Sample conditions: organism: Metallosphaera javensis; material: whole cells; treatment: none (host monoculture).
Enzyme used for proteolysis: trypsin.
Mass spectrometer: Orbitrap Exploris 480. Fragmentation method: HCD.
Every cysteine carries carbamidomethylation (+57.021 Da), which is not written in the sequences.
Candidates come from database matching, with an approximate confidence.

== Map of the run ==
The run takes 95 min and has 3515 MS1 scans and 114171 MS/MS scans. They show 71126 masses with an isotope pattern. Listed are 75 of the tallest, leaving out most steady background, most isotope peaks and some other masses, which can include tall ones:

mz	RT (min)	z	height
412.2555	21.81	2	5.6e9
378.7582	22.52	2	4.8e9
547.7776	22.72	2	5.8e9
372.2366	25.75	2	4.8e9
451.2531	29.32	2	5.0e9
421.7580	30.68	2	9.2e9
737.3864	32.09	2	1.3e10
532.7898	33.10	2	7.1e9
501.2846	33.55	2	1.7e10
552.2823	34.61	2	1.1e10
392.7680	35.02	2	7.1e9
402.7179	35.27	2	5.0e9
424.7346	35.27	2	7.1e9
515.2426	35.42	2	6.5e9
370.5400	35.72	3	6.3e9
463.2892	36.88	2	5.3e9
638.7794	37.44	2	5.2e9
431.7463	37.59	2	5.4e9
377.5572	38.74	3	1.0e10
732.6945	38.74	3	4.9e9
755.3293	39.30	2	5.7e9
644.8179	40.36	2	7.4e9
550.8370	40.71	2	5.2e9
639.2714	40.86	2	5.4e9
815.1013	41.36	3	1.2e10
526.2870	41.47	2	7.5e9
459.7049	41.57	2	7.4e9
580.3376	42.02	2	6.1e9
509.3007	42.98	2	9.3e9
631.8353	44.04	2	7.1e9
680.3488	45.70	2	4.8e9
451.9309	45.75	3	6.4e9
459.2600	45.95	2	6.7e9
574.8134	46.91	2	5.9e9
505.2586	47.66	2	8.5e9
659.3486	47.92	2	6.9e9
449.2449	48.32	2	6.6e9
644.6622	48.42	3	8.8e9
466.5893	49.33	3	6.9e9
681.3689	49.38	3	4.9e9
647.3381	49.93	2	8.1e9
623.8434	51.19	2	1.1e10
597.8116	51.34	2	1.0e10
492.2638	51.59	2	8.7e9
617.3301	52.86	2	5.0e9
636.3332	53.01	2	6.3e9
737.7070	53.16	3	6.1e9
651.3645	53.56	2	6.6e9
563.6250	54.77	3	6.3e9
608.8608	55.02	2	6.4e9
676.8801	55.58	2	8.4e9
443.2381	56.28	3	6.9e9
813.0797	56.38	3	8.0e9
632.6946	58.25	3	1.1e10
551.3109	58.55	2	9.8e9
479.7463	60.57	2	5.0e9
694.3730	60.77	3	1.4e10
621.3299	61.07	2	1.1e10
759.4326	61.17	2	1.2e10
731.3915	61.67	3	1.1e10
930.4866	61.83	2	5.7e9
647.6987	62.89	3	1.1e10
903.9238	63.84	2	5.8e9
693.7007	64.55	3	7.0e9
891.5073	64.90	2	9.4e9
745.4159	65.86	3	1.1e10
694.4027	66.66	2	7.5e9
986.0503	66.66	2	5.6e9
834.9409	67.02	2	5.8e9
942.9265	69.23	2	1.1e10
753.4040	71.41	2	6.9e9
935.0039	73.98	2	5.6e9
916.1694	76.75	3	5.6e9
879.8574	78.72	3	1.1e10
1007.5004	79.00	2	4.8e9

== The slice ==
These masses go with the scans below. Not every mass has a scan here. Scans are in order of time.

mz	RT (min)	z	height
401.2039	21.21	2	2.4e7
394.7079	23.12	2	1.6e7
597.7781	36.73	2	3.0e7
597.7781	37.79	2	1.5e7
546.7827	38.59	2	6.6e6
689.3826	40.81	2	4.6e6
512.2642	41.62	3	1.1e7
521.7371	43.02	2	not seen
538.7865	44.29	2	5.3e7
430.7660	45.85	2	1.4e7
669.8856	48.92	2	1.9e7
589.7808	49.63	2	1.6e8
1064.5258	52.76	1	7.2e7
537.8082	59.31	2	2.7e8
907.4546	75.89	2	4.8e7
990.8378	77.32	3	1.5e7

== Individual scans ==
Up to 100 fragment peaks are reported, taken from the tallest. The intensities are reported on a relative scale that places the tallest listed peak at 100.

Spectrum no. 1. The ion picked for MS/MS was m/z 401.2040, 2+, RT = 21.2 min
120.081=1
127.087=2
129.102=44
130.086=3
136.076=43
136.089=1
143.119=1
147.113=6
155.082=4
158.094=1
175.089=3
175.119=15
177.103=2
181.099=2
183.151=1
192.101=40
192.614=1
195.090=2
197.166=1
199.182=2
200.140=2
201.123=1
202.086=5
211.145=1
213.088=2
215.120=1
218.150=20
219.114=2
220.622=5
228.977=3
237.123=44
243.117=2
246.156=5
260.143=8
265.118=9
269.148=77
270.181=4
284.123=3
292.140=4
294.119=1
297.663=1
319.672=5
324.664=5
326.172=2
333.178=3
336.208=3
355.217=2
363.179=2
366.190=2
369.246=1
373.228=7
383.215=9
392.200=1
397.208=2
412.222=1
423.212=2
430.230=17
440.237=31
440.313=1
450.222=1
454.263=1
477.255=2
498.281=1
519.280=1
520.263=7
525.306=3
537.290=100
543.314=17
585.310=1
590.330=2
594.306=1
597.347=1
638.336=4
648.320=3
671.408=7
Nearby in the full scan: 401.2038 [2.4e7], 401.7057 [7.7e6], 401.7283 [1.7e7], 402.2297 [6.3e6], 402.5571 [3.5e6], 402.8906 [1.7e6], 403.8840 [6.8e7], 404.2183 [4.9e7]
Fragment ions: y1 at 175.119, y2 at 246.156, y3 at 383.215, y4 at 440.237, y4^2 at 220.622, y5 at 537.290, y5^2 at 269.148, y6 at 638.336, y6^2 at 319.672, b2 at 265.118, y1-NH3 at 158.094, y3-NH3 at 366.190, y4-NH3 at 423.212, y5-NH3 at 520.263, a2 at 237.123, precursor-H2O^2 at 392.200, internal PG-CO at 127.087, internal PG at 155.082, internal GH at 195.090, internal PGH at 292.140, internal PGHA at 363.179, immonium Y at 136.076
Suggested sequence: YTPGHAR, probability 99%

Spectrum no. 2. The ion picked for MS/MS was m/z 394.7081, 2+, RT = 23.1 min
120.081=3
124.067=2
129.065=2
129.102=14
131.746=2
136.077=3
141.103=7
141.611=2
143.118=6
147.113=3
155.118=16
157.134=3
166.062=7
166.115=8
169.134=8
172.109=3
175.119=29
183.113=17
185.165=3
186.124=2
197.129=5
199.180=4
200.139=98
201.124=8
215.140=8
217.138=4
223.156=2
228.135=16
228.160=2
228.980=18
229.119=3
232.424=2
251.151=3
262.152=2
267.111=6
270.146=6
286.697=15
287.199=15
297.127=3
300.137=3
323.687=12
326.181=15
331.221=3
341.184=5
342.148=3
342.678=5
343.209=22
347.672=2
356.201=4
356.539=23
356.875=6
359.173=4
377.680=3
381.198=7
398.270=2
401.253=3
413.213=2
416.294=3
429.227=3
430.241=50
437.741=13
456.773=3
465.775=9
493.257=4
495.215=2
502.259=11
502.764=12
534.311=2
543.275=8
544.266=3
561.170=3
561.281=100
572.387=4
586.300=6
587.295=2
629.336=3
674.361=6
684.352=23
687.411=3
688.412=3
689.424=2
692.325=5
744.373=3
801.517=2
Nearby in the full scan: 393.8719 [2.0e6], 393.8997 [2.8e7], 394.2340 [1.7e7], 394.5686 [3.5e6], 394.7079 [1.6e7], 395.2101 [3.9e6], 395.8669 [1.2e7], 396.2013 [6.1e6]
Fragment ions: y1 at 175.119, y3 at 343.209, y4 at 430.241, y5 at 561.281, y6 at 674.361, b2 at 228.135, b3 at 359.173, y3-NH3 at 326.181, y4-NH3 at 413.213, y5-H2O at 543.275, b3-NH3 at 342.148, a2 at 200.139
Suggested sequence: NLMSPAR, probability 99%

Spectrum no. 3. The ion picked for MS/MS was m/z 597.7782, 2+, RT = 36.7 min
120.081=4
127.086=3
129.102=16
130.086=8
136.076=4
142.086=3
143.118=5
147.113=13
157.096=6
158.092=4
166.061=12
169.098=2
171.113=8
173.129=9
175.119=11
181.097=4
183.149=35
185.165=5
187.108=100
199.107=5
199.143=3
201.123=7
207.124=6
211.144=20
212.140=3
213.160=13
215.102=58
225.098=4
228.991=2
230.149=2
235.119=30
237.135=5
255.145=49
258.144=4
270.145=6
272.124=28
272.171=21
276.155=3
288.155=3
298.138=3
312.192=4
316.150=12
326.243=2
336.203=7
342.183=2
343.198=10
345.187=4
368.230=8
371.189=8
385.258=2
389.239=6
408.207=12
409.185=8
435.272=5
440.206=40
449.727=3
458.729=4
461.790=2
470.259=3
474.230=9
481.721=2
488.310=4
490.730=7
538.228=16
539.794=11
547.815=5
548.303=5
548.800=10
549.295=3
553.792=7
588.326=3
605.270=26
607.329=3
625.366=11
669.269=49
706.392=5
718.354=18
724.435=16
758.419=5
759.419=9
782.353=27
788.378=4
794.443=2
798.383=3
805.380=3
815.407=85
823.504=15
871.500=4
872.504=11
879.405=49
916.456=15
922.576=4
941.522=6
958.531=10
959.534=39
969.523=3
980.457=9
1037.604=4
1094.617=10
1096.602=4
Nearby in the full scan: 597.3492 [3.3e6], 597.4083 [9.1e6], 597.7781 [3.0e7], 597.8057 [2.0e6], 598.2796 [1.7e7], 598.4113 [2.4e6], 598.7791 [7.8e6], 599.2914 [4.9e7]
Fragment ions: y1 at 175.119, y3 at 409.185, y4 at 538.228, y5 at 669.269, y6 at 782.353, y7 at 879.405, y7^2 at 440.206, y8 at 980.457, y8^2 at 490.730, b2 at 215.102, b3 at 316.150, y1-NH3 at 158.092, y3-CH4SO at 345.187, y4-CH4SO at 474.230, y5-CH4SO at 605.270, y6-CH4SO at 718.354, y7-CH4SO at 815.407, y7-CH4SO^2 at 408.207, y8-CH4SO at 916.456, y8-CH4SO^2 at 458.729, y8-H2O^2 at 481.721, b3-H2O at 298.138, a2 at 187.108, a3 at 288.155, internal TPL at 312.192, internal PLM at 342.183
Suggested sequence: DVTPLMESM(ox)R, probability 99%

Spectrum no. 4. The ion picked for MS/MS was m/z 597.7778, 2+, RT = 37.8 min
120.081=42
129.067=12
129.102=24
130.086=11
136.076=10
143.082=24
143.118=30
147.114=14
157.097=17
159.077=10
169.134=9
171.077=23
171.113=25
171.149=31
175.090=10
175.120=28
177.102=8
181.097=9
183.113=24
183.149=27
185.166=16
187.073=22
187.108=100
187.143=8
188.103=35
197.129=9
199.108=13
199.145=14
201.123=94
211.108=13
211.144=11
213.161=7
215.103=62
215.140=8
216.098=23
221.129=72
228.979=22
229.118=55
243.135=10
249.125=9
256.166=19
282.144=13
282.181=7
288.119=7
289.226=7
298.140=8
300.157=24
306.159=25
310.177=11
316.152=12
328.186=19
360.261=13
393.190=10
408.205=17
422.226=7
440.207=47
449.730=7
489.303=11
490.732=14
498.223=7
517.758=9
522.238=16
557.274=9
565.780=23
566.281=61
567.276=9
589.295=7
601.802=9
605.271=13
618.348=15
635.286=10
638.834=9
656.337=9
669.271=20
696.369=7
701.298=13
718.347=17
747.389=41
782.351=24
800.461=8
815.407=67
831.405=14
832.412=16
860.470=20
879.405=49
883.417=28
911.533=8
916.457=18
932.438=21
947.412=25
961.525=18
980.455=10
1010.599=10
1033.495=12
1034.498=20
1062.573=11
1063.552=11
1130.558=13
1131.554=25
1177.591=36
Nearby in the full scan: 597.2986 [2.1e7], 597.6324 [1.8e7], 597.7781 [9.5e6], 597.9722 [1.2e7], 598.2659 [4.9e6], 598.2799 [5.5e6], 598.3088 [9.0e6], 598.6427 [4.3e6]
The same precursor as scan 3. A modification may sit on another residue here, which would move the fragments between the two sites. Shared peaks include scan 3's b3, y1, y5, y6, y7, y7^2, y8 and y8^2.
Fragment ions: y1 at 175.120, y2 at 306.159, y3 at 393.190, y4 at 522.238, y5 at 669.271, y6 at 782.351, y7 at 879.405, y7^2 at 440.207, y8 at 980.455, y8^2 at 490.732, b2 at 215.103, b3 at 316.152, y5-CH4SO at 605.271, y7-CH4SO at 815.407, y7-CH4SO^2 at 408.205, y8-CH4SO at 916.457, b3-H2O at 298.140, a2 at 187.108, precursor-CH4SO^2 at 565.780
Suggested sequence: DVTPLM(ox)ESMR, probability 99%

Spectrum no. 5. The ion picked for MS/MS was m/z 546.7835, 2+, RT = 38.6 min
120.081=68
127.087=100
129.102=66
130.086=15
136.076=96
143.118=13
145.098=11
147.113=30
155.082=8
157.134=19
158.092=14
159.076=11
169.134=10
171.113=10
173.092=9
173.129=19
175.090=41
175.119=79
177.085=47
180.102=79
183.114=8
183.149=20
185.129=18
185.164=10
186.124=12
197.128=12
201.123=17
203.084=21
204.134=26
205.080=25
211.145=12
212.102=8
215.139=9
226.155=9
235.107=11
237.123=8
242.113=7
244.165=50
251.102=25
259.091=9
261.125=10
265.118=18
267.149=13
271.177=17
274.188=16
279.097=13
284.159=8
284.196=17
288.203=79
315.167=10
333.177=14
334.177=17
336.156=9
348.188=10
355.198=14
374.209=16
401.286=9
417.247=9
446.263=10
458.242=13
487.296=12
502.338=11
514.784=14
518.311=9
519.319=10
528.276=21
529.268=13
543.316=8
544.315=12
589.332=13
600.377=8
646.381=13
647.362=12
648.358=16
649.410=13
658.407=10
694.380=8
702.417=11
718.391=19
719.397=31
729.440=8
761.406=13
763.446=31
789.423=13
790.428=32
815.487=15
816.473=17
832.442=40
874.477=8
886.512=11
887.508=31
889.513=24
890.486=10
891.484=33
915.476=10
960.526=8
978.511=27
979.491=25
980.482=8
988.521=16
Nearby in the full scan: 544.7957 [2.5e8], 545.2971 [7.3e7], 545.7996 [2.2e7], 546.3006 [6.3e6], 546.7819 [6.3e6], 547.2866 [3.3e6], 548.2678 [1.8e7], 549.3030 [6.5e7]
Fragment ions: y1 at 147.113, y2 at 204.134, y3 at 333.177, y4 at 446.263, y6 at 646.381, y7 at 761.406, y8 at 832.442, b2 at 261.125, y1-H2O at 129.102, y1-NH3 at 130.086, y2-H2O at 186.124, y3-H2O at 315.167, y9-CH4SO at 915.476, b2-CH4SO at 197.128, precursor-CH4SO^2 at 514.784
Suggested sequence: IM(ox)ADSLLEGK, probability 90%

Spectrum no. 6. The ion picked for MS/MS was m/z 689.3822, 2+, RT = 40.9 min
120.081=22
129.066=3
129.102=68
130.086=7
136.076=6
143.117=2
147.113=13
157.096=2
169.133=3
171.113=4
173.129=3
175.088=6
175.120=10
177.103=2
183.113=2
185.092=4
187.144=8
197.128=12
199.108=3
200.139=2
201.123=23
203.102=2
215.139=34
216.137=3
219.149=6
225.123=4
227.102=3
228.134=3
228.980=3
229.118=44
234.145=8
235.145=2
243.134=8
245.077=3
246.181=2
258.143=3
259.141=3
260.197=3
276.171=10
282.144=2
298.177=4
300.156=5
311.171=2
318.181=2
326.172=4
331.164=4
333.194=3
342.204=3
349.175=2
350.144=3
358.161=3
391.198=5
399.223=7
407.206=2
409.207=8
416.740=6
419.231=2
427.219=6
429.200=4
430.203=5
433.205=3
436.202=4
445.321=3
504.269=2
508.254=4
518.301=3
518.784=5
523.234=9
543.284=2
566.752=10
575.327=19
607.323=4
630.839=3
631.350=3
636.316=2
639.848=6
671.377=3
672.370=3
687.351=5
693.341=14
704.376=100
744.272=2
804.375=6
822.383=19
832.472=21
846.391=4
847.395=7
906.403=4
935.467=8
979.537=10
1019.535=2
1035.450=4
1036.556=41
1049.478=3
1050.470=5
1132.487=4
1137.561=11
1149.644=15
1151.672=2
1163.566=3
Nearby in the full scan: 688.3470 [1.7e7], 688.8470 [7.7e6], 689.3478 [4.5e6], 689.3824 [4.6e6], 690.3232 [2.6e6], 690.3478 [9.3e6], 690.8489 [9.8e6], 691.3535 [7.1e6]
Fragment ions: y1 at 175.120, y3 at 407.206, y4 at 508.254, y5 at 607.323, y6 at 704.376, y7 at 832.472, y7^2 at 416.740, y8 at 979.537, y9 at 1036.556, y9^2 at 518.784, y10 at 1149.644, y10^2 at 575.327, y11^2 at 639.848, b2 at 229.118, b3 at 342.204, b4 at 399.223, y2-NH3 at 259.141, y6-NH3 at 687.351, y9-NH3 at 1019.535, y11-H2O^2 at 630.839, b10-NH3^2 at 543.284, a2 at 201.123, internal IG-CO at 143.117, internal PV-CO at 169.133, internal IG at 171.113, internal PV at 197.128, internal EI-CO at 215.139, internal EI-H2O at 225.123, internal EI at 243.134, internal FK at 276.171, internal EIG-H2O at 282.144, internal PVT at 298.177, internal EIG at 300.156, internal IGF at 318.181, internal GFK at 333.194, immonium F at 120.081
Suggested sequence: VEIGFKPVTMTR, probability 99%

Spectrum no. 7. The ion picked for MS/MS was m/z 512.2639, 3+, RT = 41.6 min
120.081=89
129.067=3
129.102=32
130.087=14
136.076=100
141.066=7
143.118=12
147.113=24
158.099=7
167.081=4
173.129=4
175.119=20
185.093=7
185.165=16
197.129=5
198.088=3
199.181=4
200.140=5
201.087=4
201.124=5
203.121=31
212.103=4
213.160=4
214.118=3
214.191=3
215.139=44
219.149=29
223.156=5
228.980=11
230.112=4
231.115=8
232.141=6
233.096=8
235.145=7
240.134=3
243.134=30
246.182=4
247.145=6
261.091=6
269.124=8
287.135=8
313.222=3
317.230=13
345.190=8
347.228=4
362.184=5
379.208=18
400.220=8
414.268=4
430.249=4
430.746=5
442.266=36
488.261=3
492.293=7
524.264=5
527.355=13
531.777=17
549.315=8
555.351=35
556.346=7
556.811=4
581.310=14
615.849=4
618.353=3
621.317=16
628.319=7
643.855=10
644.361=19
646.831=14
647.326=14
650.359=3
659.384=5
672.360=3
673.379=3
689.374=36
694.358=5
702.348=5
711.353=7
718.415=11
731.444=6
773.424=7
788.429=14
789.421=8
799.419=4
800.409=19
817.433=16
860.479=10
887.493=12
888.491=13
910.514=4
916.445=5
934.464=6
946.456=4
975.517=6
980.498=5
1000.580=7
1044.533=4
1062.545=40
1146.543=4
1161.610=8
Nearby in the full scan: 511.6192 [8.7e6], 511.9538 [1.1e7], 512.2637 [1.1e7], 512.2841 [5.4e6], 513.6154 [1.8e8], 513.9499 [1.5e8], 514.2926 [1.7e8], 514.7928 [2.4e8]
Fragment ions: none made
Suggested sequence: unassigned

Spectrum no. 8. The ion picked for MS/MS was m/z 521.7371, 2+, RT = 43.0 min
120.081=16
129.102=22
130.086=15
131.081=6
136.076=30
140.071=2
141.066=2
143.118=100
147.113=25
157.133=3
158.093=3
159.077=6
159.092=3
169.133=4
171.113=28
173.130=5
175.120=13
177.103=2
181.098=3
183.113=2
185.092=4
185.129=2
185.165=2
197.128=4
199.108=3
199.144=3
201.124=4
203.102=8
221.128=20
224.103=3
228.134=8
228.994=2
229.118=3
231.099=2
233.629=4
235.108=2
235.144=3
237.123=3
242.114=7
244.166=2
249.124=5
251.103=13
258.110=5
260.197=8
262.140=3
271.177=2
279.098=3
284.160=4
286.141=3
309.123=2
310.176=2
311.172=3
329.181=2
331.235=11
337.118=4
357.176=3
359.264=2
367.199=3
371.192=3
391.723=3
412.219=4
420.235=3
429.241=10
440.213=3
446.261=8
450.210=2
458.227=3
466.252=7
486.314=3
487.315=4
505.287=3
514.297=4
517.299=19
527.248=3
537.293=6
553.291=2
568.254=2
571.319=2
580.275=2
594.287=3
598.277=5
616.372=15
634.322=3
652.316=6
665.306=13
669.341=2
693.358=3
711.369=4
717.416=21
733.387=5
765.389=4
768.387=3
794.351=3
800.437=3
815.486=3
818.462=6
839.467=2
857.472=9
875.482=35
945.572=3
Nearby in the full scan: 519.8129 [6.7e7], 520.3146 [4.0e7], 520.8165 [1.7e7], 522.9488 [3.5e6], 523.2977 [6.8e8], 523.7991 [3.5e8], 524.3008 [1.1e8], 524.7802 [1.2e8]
Fragment ions: y1 at 175.120, y4 at 568.254, y5 at 665.306, y6 at 794.351, b2 at 249.124, y1-NH3 at 158.093, a2 at 221.128, immonium F at 120.081
Suggested sequence: TFEPMFDR, probability 60%

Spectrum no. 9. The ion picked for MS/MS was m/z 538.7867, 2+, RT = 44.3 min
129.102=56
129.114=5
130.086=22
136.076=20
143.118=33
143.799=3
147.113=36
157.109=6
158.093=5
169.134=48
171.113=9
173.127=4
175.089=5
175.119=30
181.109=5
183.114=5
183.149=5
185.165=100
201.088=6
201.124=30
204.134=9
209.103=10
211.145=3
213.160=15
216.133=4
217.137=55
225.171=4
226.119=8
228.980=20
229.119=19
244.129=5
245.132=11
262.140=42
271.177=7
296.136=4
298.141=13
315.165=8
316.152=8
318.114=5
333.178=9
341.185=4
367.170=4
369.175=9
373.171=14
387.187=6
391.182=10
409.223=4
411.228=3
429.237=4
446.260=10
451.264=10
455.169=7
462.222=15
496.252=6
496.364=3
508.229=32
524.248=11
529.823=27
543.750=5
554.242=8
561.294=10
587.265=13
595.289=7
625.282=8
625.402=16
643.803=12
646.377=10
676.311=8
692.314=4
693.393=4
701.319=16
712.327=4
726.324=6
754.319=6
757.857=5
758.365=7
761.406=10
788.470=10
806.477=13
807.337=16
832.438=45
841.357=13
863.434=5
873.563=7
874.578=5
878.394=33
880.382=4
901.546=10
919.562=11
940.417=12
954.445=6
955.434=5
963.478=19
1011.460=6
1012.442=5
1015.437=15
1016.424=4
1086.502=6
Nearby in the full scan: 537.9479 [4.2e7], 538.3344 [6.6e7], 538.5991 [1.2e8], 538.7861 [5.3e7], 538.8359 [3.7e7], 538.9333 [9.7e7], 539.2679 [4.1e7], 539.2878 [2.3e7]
Relative to scan 5, this peptide measures about 15.99 Da lighter. The peaks in common include scan 5's y1, y2, y3, y4, y6, y7 and y8. Shifted by that mass: scan 5's b2 to 245.132.
Fragment ions: y1 at 147.113, y2 at 204.134, y3 at 333.178, y4 at 446.260, y6 at 646.377, y7 at 761.406, y8 at 832.438, y9 at 963.478, b2 at 245.132, y1-H2O at 129.102, y1-NH3 at 130.086, y3-H2O at 315.165, y3-NH3 at 316.152, y4-NH3 at 429.237, a2 at 217.137, internal MAD at 318.114, internal ADSL at 387.187
Suggested sequence: IMADSLLEGK, probability 99%

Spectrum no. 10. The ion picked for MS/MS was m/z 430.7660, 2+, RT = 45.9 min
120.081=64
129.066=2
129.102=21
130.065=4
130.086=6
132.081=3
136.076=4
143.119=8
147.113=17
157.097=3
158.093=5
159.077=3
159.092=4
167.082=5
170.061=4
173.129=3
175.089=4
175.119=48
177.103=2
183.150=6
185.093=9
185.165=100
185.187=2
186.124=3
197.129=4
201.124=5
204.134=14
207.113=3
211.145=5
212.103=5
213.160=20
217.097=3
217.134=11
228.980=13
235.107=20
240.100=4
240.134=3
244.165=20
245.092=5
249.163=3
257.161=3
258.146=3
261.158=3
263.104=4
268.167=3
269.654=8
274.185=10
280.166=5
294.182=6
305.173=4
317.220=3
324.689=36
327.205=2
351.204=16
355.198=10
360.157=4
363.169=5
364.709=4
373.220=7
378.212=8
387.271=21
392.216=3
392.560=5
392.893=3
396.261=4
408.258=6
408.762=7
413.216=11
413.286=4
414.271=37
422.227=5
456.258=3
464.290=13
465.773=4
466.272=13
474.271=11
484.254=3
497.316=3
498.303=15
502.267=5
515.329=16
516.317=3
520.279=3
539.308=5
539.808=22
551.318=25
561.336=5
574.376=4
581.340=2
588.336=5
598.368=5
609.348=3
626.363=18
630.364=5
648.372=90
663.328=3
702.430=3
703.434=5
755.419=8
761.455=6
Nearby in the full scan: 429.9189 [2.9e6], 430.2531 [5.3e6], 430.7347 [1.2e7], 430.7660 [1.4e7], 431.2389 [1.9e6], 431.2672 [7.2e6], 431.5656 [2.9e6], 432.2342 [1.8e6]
Fragment ions: y1 at 147.113, y2 at 204.134, y3 at 317.220, y4 at 414.271, y5 at 561.336, y6 at 648.372, y6^2 at 324.689, y7 at 761.455, b2 at 213.160, y1-H2O at 129.102, y1-NH3 at 130.086, y2-H2O at 186.124, y4-H2O at 396.261, y6-H2O at 630.364, a2 at 185.165, internal PLG at 268.167, immonium F at 120.081
Suggested sequence: VISFPLGK, probability 99%

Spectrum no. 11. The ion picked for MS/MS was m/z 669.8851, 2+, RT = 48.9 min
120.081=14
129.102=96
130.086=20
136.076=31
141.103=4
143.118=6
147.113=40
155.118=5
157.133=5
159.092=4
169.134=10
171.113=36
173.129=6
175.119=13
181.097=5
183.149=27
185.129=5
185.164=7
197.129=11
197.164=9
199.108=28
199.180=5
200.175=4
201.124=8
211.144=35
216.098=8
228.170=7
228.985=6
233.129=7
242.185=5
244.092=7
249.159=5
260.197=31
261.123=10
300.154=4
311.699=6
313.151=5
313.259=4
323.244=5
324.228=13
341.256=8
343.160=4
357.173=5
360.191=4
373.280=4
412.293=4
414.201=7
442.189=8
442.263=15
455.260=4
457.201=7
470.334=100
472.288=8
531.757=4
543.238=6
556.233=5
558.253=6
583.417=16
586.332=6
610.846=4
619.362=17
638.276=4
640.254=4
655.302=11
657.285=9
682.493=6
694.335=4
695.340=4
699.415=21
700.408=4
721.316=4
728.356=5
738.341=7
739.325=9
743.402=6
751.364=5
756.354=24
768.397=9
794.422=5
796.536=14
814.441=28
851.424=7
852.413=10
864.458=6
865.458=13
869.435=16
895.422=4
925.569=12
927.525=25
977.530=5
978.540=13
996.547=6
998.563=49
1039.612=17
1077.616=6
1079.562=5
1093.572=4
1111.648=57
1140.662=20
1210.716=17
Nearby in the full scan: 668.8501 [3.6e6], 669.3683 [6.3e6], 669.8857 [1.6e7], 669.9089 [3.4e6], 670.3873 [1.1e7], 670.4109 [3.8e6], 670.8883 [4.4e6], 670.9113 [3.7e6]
Fragment ions: y1 at 147.113, y2 at 260.197, y3 at 373.280, y4 at 470.334, y5 at 583.417, y6 at 682.493, y7 at 796.536, y8 at 925.569, y9 at 1039.612, y10 at 1140.662, y11^2 at 619.362, b2 at 199.108, b3 at 300.154, b4 at 414.201, b5 at 543.238, b6 at 657.285, b7 at 756.354, b8 at 869.435, b10 at 1079.562, y1-H2O at 129.102, y1-NH3 at 130.086, y2-H2O at 242.185, y11-NH3^2 at 610.846, b2-H2O at 181.097, b6-NH3 at 640.254, b7-H2O at 738.341, b7-NH3 at 739.325, b8-H2O at 851.424, b8-NH3 at 852.413, a2 at 171.113, a7 at 728.356, internal PTN at 313.151, internal IPL at 324.228, internal ENV at 343.160, internal NENV at 457.201, internal PTNEN at 556.233, internal PTNENV at 655.302
Suggested sequence: TPTNENVIPLIK, probability 99%

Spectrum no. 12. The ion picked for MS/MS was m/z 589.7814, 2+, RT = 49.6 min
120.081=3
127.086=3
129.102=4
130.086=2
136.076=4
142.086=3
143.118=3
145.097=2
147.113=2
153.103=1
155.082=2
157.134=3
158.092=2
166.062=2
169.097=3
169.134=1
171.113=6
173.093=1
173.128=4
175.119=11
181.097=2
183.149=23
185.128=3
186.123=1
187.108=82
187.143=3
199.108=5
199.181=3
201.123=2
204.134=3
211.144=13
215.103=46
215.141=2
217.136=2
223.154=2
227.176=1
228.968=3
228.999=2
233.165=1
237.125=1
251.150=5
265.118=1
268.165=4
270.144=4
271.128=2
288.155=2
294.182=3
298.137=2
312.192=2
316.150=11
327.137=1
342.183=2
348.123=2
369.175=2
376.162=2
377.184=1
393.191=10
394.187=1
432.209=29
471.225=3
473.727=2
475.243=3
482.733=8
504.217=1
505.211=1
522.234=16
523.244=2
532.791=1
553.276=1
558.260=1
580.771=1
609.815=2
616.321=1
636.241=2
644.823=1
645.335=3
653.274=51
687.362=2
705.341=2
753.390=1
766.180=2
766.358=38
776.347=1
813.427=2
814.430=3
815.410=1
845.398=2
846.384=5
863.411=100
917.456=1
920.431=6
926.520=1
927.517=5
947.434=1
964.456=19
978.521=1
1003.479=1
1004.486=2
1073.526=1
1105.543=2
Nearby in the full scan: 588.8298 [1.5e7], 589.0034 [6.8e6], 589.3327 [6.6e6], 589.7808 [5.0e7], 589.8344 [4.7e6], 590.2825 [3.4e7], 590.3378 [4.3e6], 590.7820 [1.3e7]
Compared with scan 4, the neutral mass is about 15.99 Da lighter. Recurring here: scan 4's b2, b3, y1, y3 and y4. Shifted by that mass, divided by the ion's charge: scan 4's y5 to 653.274, y6 to 766.358, y7 to 863.411, y7^2 to 432.209, y8 to 964.456.
Fragment ions: y1 at 175.119, y3 at 393.191, y4 at 522.234, y5 at 653.274, y5^2 at 327.137, y6 at 766.358, y7 at 863.411, y7^2 at 432.209, y8 at 964.456, y8^2 at 482.733, b2 at 215.103, b3 at 316.150, y1-NH3 at 158.092, y3-NH3 at 376.162, y4-NH3 at 505.211, y7-H2O at 845.398, y7-NH3 at 846.384, y8-NH3 at 947.434, y8-H2O^2 at 473.727, b3-H2O at 298.137, a2 at 187.108, a3 at 288.155, precursor-H2O^2 at 580.771, internal TP-CO at 171.113, internal VT-CO at 173.128, internal TP-H2O at 181.097, internal PL-CO at 183.149, internal TP at 199.108, internal VT at 201.123, internal PL at 211.144, internal TPL-H2O at 294.182, internal TPL at 312.192, internal PLM at 342.183, internal MES at 348.123, internal PLME at 471.225, internal PLMES at 558.260
Suggested sequence: DVTPLMESMR, probability 99%

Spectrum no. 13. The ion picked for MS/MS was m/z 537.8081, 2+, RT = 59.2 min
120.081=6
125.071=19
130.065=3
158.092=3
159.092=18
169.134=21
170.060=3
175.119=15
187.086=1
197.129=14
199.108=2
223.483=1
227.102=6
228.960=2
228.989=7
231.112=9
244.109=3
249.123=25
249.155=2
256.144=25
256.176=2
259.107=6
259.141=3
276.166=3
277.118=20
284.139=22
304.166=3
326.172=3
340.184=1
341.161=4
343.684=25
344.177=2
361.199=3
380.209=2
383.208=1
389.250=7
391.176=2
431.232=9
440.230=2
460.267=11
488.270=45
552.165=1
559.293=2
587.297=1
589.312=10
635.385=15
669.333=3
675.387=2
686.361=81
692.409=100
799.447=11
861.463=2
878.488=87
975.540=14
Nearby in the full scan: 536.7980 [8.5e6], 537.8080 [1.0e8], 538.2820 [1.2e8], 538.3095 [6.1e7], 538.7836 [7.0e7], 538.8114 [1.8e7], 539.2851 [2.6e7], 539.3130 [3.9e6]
Fragment ions: y1 at 175.119, y2 at 276.166, y3 at 389.250, y5 at 635.385, y6 at 692.409, y7 at 878.488, y8 at 975.540, y8^2 at 488.270, b2 at 197.129, b3 at 383.208, b4 at 440.230, b5 at 587.297, b6 at 686.361, b7 at 799.447, y1-NH3 at 158.092, y2-NH3 at 259.141, y6-NH3 at 675.387, y7-NH3 at 861.463, y7-NH3^2 at 431.232, a2 at 169.134, internal WG at 244.109, internal PW-CO at 256.144, internal PW at 284.139, internal GFV at 304.166, internal PWG at 341.161, internal WGF at 391.176, immonium F at 120.081, immonium W at 159.092
Suggested sequence: VPWGFVITR, probability 99%

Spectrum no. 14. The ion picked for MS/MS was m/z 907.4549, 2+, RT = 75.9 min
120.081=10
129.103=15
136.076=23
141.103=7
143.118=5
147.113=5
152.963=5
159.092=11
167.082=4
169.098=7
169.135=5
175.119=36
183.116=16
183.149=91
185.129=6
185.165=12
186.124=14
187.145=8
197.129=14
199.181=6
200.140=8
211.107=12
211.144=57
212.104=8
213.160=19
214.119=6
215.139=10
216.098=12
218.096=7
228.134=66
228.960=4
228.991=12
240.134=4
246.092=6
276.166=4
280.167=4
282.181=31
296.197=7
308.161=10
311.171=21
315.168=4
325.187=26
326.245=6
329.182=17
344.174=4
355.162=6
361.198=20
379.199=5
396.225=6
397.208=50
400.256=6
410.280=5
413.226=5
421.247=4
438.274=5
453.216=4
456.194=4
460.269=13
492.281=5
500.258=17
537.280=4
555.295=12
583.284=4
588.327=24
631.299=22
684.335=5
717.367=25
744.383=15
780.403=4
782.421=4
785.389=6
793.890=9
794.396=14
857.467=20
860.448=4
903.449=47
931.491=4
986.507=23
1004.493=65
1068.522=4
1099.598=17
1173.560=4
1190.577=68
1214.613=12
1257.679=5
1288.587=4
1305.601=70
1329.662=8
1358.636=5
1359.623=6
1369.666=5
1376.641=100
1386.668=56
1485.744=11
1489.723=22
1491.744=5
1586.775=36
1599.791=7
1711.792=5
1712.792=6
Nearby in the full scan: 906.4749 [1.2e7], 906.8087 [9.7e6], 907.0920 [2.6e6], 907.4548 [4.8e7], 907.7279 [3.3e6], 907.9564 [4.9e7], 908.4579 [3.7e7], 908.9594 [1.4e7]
Fragment ions: y1 at 175.119, y2 at 276.166, y3 at 413.226, y4 at 500.258, y5 at 631.299, y6 at 744.383, y7 at 857.467, y8 at 986.507, y9 at 1099.598, y10 at 1214.613, y12 at 1386.668, y13 at 1485.744, y14 at 1599.791, b2 at 215.139, b3 at 329.182, b2-H2O at 197.129, b3-H2O at 311.171, a2 at 187.145, internal TNV at 315.168
Suggested sequence: ITNVGDDLELIMSHTR, probability 99%

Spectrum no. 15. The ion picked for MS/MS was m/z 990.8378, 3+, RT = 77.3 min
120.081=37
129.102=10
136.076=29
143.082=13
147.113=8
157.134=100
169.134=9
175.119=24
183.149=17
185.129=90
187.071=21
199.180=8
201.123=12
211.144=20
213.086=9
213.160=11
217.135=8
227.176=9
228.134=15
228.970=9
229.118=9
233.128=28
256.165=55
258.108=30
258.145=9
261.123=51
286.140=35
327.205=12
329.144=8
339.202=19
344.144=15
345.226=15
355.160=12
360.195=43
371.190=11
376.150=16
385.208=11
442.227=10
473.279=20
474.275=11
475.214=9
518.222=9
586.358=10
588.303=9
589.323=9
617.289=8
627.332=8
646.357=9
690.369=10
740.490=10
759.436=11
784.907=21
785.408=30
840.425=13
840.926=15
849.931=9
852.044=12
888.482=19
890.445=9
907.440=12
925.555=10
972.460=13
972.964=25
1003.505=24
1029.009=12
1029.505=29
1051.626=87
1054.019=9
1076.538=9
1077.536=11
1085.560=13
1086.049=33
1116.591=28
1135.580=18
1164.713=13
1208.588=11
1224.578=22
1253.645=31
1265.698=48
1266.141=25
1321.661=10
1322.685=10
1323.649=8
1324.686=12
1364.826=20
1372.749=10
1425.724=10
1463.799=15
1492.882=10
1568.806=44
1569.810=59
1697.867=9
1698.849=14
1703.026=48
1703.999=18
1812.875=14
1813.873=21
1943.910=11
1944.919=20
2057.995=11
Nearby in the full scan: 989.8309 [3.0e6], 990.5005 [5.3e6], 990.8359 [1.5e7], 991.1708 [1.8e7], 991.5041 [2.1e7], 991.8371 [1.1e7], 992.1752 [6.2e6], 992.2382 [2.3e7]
Fragment ions: y1 at 175.119, y3 at 345.226, y4 at 474.275, y6 at 646.357, y7 at 759.436, y8 at 888.482, y9 at 1003.505, y10 at 1116.591, y11 at 1253.645, y11^2 at 627.332, y12 at 1324.686, y14 at 1568.806, y14^2 at 784.907, y15 at 1697.867, y16 at 1812.875, y17 at 1943.910, y17^2 at 972.460, y18^2 at 1029.009, y19^2 at 1085.560, b2 at 185.129, b3 at 256.165, b4 at 327.205, b5 at 442.227, y15-H2O^2 at 840.425, y15-NH3^2 at 840.926, y19-H2O^2 at 1076.538, a2 at 157.134, internal AAD at 258.108, internal AADP at 355.160, internal PYV at 360.195, internal LAAD at 371.190, internal DPY at 376.150, internal PYVL at 473.279, internal PYVLL at 586.358, immonium F at 120.081, immonium Y at 136.076, y14^2 iso1 at 785.408, y17^2 iso1 at 972.964, y18^2 iso1 at 1029.505, y14 iso1 at 1569.810, y16 iso1 at 1813.873, y17 iso1 at 1944.919
Suggested sequence: ALAADPYVLLMDEPFAHLDELTAEGLR, probability 99%

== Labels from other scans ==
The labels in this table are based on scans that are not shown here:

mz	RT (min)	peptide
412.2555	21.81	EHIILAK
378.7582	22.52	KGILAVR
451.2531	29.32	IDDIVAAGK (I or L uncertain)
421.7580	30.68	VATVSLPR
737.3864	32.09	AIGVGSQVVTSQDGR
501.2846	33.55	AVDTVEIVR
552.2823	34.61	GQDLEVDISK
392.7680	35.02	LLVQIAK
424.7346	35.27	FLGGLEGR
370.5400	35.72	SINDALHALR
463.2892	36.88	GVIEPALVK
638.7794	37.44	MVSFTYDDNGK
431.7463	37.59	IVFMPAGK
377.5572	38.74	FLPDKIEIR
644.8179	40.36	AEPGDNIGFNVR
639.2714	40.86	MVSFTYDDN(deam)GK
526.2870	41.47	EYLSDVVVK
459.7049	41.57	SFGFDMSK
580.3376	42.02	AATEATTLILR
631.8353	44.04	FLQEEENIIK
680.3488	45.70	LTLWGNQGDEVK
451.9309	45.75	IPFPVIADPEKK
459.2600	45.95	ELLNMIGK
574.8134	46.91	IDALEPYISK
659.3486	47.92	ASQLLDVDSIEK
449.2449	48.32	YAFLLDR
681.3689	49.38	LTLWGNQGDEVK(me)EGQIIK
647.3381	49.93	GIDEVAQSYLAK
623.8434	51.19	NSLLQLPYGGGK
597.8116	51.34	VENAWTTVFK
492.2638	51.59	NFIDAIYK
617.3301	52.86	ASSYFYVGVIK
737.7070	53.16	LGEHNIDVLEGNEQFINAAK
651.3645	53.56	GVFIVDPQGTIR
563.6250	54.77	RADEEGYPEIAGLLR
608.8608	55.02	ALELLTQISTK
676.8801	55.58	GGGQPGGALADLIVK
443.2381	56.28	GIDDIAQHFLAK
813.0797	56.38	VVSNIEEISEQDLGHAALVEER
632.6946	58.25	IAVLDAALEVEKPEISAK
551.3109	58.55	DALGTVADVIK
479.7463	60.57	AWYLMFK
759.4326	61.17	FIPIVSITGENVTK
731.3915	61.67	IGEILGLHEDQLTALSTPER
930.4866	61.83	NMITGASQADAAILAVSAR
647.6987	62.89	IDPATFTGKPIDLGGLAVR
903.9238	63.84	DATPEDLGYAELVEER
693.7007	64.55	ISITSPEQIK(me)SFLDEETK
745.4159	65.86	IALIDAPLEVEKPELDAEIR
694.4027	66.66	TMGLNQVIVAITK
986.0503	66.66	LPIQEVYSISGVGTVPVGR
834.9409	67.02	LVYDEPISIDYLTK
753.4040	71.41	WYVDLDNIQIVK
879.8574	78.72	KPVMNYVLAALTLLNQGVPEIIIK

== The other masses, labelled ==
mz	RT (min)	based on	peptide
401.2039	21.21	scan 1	YTPGHAR
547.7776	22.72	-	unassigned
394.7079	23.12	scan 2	NLMSPAR
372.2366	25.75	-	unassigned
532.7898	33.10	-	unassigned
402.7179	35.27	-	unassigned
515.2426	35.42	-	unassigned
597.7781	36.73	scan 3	DVTPLMESM(ox)R
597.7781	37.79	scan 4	DVTPLM(ox)ESMR
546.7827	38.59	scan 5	IM(ox)ADSLLEGK
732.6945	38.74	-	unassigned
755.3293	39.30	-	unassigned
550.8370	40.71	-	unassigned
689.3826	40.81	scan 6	VEIGFKPVTMTR
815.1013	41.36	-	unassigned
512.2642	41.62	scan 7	unassigned
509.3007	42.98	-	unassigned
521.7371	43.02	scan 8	TFEPMFDR (uncertain)
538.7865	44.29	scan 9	IMADSLLEGK
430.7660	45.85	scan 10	VISFPLGK
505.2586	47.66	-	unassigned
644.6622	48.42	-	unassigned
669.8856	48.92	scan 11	TPTNENVIPLIK
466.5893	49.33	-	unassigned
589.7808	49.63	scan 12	DVTPLMESMR
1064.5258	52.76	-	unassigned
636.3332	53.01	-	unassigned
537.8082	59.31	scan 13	VPWGFVITR
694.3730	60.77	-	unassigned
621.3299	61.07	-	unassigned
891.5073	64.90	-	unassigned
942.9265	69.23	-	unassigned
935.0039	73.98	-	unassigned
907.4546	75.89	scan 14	ITNVGDDLELIMSHTR
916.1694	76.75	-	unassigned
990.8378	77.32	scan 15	ALAADPYVLLMDEPFAHLDELTAEGLR
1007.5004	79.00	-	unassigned